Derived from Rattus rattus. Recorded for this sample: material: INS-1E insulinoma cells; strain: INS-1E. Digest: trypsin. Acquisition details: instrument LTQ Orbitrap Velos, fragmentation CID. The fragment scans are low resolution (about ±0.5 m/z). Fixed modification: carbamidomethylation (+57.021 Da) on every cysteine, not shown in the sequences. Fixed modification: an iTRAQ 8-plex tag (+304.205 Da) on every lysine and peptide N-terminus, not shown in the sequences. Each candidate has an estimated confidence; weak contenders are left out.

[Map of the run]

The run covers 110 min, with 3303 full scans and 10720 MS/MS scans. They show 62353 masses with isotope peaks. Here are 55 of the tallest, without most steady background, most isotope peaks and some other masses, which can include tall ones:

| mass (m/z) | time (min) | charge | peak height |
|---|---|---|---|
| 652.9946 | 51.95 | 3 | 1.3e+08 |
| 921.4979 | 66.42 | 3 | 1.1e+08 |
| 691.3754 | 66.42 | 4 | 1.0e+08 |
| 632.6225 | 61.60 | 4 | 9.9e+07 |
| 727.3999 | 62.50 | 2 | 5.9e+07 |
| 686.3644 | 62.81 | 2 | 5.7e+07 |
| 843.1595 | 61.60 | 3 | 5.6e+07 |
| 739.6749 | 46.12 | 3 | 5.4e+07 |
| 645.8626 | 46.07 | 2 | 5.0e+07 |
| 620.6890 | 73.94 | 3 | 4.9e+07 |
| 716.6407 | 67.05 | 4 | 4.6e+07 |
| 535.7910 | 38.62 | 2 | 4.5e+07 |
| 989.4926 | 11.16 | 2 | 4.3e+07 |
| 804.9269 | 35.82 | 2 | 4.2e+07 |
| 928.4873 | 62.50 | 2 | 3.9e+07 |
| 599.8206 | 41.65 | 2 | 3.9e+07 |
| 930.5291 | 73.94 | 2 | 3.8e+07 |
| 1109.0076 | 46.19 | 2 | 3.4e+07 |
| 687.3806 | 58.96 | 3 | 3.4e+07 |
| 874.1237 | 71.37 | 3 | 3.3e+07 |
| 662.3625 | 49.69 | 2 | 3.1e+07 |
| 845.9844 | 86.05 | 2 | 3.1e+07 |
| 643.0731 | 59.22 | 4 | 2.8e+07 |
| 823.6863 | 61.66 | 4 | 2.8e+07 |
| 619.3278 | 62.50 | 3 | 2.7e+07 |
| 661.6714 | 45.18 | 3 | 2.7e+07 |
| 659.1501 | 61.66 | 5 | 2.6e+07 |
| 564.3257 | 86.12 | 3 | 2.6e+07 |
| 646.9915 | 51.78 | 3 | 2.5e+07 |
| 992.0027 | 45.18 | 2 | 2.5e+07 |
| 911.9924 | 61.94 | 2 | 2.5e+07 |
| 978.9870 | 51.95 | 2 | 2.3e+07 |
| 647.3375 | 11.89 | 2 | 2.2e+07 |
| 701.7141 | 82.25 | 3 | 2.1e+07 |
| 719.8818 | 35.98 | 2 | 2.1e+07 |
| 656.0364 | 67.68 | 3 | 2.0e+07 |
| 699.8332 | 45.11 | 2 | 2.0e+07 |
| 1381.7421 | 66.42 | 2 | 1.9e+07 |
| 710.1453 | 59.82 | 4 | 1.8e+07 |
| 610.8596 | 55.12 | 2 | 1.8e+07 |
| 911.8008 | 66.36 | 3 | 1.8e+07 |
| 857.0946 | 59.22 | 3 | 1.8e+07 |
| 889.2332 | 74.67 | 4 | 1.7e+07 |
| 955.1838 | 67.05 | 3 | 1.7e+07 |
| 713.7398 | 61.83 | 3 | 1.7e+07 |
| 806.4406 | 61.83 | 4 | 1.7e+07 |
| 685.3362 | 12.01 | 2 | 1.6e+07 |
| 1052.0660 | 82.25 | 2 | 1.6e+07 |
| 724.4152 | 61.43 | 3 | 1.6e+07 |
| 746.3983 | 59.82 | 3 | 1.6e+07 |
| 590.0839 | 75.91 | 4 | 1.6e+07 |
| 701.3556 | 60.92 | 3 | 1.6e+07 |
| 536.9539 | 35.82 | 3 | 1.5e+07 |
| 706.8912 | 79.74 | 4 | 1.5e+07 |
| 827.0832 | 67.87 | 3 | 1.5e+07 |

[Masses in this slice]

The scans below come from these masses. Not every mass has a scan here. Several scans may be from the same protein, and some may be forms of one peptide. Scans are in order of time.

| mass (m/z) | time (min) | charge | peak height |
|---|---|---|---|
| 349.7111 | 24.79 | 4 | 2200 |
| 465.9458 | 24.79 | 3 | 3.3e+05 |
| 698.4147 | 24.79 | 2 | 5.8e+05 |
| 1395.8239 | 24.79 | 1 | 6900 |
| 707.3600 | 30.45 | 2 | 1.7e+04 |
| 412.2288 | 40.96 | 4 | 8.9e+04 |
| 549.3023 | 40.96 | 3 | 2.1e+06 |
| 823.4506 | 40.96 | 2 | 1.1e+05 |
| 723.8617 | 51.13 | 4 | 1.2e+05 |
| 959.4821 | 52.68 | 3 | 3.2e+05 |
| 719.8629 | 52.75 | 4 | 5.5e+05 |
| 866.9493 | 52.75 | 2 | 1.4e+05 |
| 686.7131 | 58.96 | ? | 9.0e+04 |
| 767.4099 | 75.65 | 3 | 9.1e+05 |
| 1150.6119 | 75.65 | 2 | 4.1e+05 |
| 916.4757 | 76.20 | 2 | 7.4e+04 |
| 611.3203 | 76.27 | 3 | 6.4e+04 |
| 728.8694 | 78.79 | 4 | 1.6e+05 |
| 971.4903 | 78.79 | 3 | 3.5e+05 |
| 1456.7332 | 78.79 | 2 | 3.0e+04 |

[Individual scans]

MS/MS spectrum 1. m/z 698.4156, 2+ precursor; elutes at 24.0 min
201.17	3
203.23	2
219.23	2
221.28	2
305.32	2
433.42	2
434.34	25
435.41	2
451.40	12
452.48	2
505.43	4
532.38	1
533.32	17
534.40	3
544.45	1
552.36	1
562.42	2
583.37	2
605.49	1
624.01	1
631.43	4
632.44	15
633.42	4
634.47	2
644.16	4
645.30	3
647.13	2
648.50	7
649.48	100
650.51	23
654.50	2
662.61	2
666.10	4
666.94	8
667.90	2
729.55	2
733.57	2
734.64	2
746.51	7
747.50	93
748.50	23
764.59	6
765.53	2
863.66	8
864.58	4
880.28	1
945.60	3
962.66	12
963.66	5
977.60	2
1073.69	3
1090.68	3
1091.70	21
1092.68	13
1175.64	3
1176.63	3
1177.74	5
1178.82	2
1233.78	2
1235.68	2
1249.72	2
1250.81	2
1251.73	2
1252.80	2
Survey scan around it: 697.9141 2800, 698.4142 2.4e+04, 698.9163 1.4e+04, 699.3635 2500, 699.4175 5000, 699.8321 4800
Hits: {"EVVDPTK": 0.99}
Fragment ions: [(434.34, "b1"), (435.41, "b1+i"), (451.40, "y1"), (452.48, "y1+i"), (505.43, "a2"), (533.32, "b2"), (631.43, "y3-18"), (632.44, "b3"), (633.42, "b3+i"), (649.48, "y3"), (650.51, "y3+i"), (746.51, "y4-18"), (747.50, "b4"), (748.50, "b4+i"), (764.59, "y4"), (765.53, "y4+i"), (863.66, "y5"), (864.58, "y5+i"), (962.66, "y6"), (963.66, "y6+i")]

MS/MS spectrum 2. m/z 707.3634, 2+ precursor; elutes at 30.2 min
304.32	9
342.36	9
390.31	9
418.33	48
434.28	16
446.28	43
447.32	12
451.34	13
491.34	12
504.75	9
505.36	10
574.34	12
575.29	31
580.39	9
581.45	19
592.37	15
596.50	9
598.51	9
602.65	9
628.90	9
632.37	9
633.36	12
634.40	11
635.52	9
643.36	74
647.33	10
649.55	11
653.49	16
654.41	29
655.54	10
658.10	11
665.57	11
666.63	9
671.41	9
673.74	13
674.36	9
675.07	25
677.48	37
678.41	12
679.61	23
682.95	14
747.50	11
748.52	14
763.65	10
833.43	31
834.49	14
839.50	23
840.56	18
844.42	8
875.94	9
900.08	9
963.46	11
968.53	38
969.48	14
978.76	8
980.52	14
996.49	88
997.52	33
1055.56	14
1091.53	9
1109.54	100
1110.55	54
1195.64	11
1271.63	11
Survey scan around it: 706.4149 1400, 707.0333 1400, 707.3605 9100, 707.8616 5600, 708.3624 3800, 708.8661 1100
Hits: {"LYEEESPSR": 0.98}
Fragment ions: [(390.31, "a1"), (418.33, "b1"), (446.28, "y4"), (447.32, "y4+i"), (575.29, "y5"), (581.45, "b2"), (833.43, "y7"), (834.49, "y7+i"), (839.50, "b4"), (968.53, "b5"), (969.48, "b5+i"), (996.49, "y8"), (997.52, "y8+i"), (1055.56, "b6")]

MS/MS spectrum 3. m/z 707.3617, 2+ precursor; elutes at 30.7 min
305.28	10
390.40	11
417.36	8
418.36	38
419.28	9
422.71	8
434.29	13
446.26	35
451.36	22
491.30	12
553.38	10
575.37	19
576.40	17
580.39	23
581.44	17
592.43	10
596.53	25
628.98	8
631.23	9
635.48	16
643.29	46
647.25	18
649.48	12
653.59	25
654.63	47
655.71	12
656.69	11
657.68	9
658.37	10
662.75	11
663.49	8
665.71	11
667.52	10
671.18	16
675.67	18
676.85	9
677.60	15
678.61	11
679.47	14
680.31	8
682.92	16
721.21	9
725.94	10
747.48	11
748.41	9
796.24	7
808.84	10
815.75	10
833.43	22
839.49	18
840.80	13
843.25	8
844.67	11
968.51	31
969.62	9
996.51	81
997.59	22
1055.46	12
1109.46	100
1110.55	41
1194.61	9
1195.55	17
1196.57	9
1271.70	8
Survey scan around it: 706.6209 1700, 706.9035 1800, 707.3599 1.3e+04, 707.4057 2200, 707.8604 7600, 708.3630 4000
Same precursor as scan 2. The peaks in common include scan 2's b2, b4, b5, b6, y4, y5, y7 and y8.
Hits: {"LYEEESPSR": 0.90}
Fragment ions: [(390.40, "a1"), (417.36, "y7(2+)"), (418.36, "b1"), (419.28, "b1+i"), (446.26, "y4"), (553.38, "a2"), (575.37, "y5"), (581.44, "b2"), (833.43, "y7"), (839.49, "b4"), (968.51, "b5"), (969.62, "b5+i"), (996.51, "y8"), (997.59, "y8+i"), (1055.46, "b6")]

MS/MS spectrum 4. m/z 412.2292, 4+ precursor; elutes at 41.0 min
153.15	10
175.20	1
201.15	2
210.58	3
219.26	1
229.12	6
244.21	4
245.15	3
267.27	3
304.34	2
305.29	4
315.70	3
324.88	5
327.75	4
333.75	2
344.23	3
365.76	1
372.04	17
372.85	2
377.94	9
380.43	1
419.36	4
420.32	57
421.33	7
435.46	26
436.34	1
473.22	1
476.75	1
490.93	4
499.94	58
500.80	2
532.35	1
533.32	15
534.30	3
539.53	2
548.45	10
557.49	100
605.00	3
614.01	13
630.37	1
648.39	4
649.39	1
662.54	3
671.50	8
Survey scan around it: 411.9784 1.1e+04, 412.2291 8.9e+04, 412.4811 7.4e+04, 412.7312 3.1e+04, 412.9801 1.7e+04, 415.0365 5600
Hits: {"DIDEDFKR": 0.99}
Fragment ions: [(304.34, "y2(2+)"), (372.04, "y6(3+)"), (377.94, "y3(2+)"), (420.32, "b1"), (421.33, "b1+i"), (435.46, "y4(2+)"), (499.94, "y5(2+)"), (533.32, "b2"), (534.30, "b2+i"), (548.45, "y6-18(2+)"), (557.49, "y6(2+)"), (614.01, "y7(2+)"), (648.39, "b3"), (649.39, "b3+i")]

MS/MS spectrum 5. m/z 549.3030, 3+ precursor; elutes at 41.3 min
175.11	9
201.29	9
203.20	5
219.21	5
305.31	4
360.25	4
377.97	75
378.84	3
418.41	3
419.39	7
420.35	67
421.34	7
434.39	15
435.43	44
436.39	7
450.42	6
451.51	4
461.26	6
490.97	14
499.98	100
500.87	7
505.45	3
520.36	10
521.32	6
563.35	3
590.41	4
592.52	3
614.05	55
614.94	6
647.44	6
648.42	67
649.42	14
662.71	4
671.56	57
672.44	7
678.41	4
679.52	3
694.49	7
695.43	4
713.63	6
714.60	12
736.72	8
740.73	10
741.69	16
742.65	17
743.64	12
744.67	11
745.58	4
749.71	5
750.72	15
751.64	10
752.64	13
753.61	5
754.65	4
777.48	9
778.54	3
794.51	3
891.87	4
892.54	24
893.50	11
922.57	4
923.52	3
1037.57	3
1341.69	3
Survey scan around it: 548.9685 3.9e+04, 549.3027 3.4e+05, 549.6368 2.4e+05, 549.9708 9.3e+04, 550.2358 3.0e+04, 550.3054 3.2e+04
Same neutral mass as scan 4, in a different charge state and at about the same time. Shared peaks include that scan's b1, b3, y3(2+), y4(2+), y5(2+) and y7(2+).
Hits: {"DIDEDFKR": 0.98}
Fragment ions: [(175.11, "y1"), (377.97, "y3(2+)"), (420.35, "b1"), (421.34, "b1+i"), (435.43, "y4(2+)"), (490.97, "y5-18(2+)"), (499.98, "y5(2+)"), (505.45, "a2"), (520.36, "b6(2+)"), (590.41, "y2-17"), (614.05, "y7(2+)"), (648.42, "b3"), (649.42, "b3+i"), (777.48, "b4"), (778.54, "b4+i"), (892.54, "b5"), (893.50, "b5+i")]

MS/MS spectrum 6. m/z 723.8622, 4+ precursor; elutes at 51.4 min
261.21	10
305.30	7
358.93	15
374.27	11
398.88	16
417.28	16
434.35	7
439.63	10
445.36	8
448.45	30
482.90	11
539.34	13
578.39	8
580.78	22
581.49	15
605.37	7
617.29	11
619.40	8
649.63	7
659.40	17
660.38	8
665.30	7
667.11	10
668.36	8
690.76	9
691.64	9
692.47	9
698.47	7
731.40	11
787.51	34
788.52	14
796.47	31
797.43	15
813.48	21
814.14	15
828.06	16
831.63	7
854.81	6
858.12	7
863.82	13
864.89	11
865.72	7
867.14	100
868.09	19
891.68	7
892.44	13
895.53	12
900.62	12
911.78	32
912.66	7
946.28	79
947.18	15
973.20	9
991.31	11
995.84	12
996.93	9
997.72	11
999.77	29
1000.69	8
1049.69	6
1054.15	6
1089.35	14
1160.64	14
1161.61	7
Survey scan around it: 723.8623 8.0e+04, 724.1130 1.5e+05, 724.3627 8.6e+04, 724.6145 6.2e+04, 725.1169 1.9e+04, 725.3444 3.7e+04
Hits: no reliable match

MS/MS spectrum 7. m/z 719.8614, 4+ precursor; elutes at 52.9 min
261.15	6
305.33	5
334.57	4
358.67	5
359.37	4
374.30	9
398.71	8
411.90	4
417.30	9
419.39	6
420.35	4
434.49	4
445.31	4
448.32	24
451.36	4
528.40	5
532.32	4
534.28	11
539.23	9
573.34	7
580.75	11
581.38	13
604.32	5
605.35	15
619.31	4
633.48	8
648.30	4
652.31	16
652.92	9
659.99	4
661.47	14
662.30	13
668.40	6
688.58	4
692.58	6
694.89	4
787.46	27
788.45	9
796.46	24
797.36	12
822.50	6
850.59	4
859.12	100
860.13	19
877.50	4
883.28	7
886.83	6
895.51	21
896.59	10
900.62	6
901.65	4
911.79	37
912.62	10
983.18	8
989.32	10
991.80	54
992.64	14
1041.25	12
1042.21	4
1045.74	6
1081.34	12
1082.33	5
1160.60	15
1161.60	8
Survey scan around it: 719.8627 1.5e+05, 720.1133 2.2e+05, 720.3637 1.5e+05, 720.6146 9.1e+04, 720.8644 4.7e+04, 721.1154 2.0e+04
Hits: {"SM[Oxidation]EQVCGGDKPYIAPSDLER": 0.99}
Fragment ions: [(417.30, "y3"), (448.32, "b5(2+)"), (539.23, "b2"), (580.75, "y10(2+)"), (619.31, "y5"), (661.47, "y15(3+)"), (668.40, "b3"), (787.46, "y7"), (788.45, "y7+i"), (796.46, "b4"), (797.36, "b4+i"), (859.12, "b10(2+)"), (877.50, "b5-18"), (895.51, "b5"), (896.59, "b5+i"), (900.62, "y8"), (901.65, "y8+i"), (911.79, "y14(2+)"), (989.32, "b12(2+)"), (991.80, "y15(2+)"), (1041.25, "y16(2+)"), (1081.34, "b14(2+)"), (1160.60, "y10"), (1161.60, "y10+i")]

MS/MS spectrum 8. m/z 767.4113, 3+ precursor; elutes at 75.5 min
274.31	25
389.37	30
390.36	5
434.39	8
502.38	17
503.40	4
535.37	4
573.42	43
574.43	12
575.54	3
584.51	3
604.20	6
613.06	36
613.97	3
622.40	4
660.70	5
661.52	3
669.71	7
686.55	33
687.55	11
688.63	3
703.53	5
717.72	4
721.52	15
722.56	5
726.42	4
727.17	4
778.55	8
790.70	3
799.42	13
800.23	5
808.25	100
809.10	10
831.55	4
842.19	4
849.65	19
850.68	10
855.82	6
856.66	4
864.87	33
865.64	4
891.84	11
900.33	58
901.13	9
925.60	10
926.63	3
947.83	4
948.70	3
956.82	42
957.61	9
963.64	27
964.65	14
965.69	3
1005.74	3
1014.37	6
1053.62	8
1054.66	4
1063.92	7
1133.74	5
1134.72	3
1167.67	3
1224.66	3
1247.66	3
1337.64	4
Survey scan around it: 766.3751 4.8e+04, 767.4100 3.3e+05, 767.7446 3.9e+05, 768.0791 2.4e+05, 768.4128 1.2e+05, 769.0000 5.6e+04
Hits: {"ETSVGFQNGLNYIAIDVR": 0.99}
Fragment ions: [(274.31, "y2"), (389.37, "y3"), (390.36, "y3+i"), (434.39, "b1"), (502.38, "y4"), (503.40, "y4+i"), (535.37, "b2"), (573.42, "y5"), (574.43, "y5+i"), (613.06, "b9(2+)"), (622.40, "b3"), (686.55, "y6"), (687.55, "y6+i"), (703.53, "b4-18"), (721.52, "b4"), (722.56, "b4+i"), (726.42, "b11(2+)"), (778.55, "b5"), (790.70, "y14(2+)"), (808.25, "b12(2+)"), (849.65, "y7"), (850.68, "y7+i"), (864.87, "b13(2+)"), (900.33, "b14(2+)"), (925.60, "b6"), (926.63, "b6+i"), (956.82, "b15(2+)"), (963.64, "y8"), (964.65, "y8+i"), (1014.37, "b16(2+)"), (1053.62, "b7"), (1063.92, "b17(2+)"), (1133.74, "y10"), (1134.72, "y10+i"), (1167.67, "b8"), (1224.66, "b9"), (1247.66, "y11")]

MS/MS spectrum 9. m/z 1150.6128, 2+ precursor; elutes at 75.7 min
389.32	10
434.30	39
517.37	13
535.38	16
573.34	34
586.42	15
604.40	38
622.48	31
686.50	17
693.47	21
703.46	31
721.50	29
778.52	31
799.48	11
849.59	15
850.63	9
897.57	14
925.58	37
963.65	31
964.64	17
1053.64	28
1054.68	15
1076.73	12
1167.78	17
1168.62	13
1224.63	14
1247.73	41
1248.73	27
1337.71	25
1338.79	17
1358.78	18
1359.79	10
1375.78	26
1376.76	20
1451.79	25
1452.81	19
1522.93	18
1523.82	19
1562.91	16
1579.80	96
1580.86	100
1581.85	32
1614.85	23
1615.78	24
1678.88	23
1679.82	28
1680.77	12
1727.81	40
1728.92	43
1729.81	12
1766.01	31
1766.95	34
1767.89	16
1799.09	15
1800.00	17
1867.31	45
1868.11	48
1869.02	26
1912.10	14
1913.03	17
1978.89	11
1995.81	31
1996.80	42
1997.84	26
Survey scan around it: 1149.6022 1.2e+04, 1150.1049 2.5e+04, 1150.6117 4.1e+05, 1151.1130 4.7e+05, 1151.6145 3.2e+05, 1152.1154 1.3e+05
The same neutral mass as scan 8, at another charge and at about the same time. Recurring here: that scan's b8, b9, y3, y5, y6, y7, y8 and y11.
Hits: {"ETSVGFQNGLNYIAIDVR": 0.99}
Fragment ions: [(389.32, "y3"), (434.30, "b1"), (517.37, "b2-18"), (535.38, "b2"), (573.34, "y5"), (604.40, "b3-18"), (622.48, "b3"), (686.50, "y6"), (693.47, "a4"), (703.46, "b4-18"), (721.50, "b4"), (778.52, "b5"), (849.59, "y7"), (850.63, "y7+i"), (897.57, "a6"), (925.58, "b6"), (963.65, "y8"), (964.64, "y8+i"), (1053.64, "b7"), (1054.68, "b7+i"), (1076.73, "y9"), (1167.78, "b8"), (1168.62, "b8+i"), (1224.63, "b9"), (1247.73, "y11"), (1248.73, "y11+i"), (1337.71, "b10"), (1338.79, "b10+i"), (1358.78, "y12-17"), (1359.79, "y12-17+i"), (1375.78, "y12"), (1376.76, "y12+i"), (1451.79, "b11"), (1452.81, "b11+i"), (1522.93, "y13"), (1523.82, "y13+i"), (1562.91, "y14-17"), (1579.80, "y14"), (1580.86, "y14+i"), (1614.85, "b12"), (1615.78, "b12+i"), (1678.88, "y15"), (1679.82, "y15+i"), (1766.01, "y16"), (1766.95, "y16+i"), (1799.09, "b14"), (1800.00, "b14+i"), (1912.10, "b15"), (1913.03, "b15+i")]

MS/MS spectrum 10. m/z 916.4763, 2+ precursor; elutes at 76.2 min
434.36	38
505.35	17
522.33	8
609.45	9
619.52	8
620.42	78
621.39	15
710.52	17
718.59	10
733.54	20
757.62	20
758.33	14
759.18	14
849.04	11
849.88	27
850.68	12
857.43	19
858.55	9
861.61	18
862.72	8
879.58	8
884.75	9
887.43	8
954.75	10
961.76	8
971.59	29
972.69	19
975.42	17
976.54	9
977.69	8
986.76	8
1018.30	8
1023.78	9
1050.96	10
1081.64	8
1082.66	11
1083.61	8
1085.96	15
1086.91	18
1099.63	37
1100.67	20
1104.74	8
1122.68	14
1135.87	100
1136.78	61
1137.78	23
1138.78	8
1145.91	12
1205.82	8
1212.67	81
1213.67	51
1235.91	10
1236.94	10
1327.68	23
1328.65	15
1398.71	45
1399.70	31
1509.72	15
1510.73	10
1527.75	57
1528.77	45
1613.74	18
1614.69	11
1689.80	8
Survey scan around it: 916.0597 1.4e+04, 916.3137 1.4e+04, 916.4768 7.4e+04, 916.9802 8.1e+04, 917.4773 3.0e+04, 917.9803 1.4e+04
Hits: {"EADIQNFTSFISR": 0.99}
Fragment ions: [(434.36, "b1"), (505.35, "b2"), (522.33, "y4"), (609.45, "y5"), (620.42, "b3"), (621.39, "b3+i"), (710.52, "y6"), (733.54, "b4"), (857.43, "y7"), (858.55, "y7+i"), (861.61, "b5"), (862.72, "b5+i"), (971.59, "y8"), (972.69, "y8+i"), (975.42, "b6"), (976.54, "b6+i"), (1081.64, "y9-18"), (1082.66, "y9-17"), (1083.61, "y9-17+i"), (1099.63, "y9"), (1100.67, "y9+i"), (1104.74, "b7-18"), (1122.68, "b7"), (1205.82, "b8-18"), (1212.67, "y10"), (1213.67, "y10+i"), (1327.68, "y11"), (1328.65, "y11+i"), (1398.71, "y12"), (1399.70, "y12+i")]

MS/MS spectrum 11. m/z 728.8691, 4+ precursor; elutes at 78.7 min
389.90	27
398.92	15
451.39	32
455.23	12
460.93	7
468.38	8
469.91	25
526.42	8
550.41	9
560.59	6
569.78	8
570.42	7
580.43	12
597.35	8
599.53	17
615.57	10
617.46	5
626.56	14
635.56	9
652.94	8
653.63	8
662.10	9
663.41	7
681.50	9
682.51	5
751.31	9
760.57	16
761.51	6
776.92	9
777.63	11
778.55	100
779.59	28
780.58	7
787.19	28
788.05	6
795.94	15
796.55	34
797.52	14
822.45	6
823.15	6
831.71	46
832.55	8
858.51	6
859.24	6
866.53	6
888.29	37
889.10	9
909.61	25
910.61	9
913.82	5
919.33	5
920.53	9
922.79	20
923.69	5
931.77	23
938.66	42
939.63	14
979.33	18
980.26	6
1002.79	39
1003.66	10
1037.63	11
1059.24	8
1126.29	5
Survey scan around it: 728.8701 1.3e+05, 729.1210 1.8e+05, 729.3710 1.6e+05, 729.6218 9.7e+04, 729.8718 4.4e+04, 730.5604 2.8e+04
Hits: {"YEQAIQCYTEAISLCPTEK": 0.99}
Fragment ions: [(451.39, "y1"), (468.38, "b1"), (469.91, "y5(2+)"), (526.42, "y6(2+)"), (580.43, "y2"), (597.35, "b2"), (626.56, "y8(2+)"), (652.94, "y9-18(2+)"), (662.10, "y9(2+)"), (663.41, "y3-18"), (681.50, "y3"), (776.92, "y11(2+)"), (778.55, "y4"), (779.59, "y4+i"), (787.19, "b10-18(2+)"), (795.94, "b10(2+)"), (822.45, "b11-18(2+)"), (831.71, "b11(2+)"), (858.51, "y12(2+)"), (888.29, "b12(2+)"), (909.61, "b5"), (910.61, "b5+i"), (920.53, "y5-18"), (931.77, "b13(2+)"), (938.66, "y5 or y13(2+)"), (1002.79, "y14(2+)"), (1037.63, "b6"), (1059.24, "y15(2+) or b15-18(2+)")]

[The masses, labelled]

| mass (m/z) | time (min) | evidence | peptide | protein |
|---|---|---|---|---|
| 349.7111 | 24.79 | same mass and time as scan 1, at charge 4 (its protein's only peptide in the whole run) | EVVDPTK | AHSG of Bos taurus, a contaminant (rests on one peptide) |
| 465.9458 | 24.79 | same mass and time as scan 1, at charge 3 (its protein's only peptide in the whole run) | EVVDPTK | AHSG of Bos taurus, a contaminant (rests on one peptide) |
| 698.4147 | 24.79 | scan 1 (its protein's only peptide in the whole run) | EVVDPTK | AHSG of Bos taurus, a contaminant (rests on one peptide) |
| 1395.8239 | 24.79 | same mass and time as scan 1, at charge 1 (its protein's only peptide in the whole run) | EVVDPTK | AHSG of Bos taurus, a contaminant (rests on one peptide) |
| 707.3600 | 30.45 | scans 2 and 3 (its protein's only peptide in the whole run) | LYEEESPSR | Mthfr (rests on one peptide) |
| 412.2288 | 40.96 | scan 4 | DIDEDFKR | Atl2 |
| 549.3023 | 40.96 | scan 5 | DIDEDFKR | Atl2 |
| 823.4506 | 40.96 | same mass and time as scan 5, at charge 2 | DIDEDFKR | Atl2 |
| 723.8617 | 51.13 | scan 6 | unknown | - |
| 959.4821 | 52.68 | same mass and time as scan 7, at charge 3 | SM[Oxidation]EQVCGGDKPYIAPSDLER | Atl2 |
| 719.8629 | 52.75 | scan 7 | SM[Oxidation]EQVCGGDKPYIAPSDLER | Atl2 |
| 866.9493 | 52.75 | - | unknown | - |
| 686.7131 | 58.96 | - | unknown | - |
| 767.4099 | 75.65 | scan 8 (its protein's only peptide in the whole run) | ETSVGFQNGLNYIAIDVR | Irs2 (rests on one peptide) |
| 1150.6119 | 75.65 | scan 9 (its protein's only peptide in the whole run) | ETSVGFQNGLNYIAIDVR | Irs2 (rests on one peptide) |
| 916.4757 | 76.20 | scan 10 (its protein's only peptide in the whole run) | EADIQNFTSFISR | Eci1 (rests on one peptide) |
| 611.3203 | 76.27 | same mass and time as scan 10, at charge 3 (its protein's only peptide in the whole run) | EADIQNFTSFISR | Eci1 (rests on one peptide) |
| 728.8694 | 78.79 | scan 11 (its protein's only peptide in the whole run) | YEQAIQCYTEAISLCPTEK | Tomm70 (rests on one peptide) |
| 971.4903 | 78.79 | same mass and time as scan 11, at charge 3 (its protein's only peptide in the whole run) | YEQAIQCYTEAISLCPTEK | Tomm70 (rests on one peptide) |
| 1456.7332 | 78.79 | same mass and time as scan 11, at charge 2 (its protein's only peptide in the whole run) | YEQAIQCYTEAISLCPTEK | Tomm70 (rests on one peptide) |

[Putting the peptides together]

- Scans 4, 5 and 7: 2 peptides of Atlastin GTPase 2 (Atl2, A0ABK0L7Q4, Rattus norvegicus). These scans cover residues 315-322 and 397-416 of its 583 residues.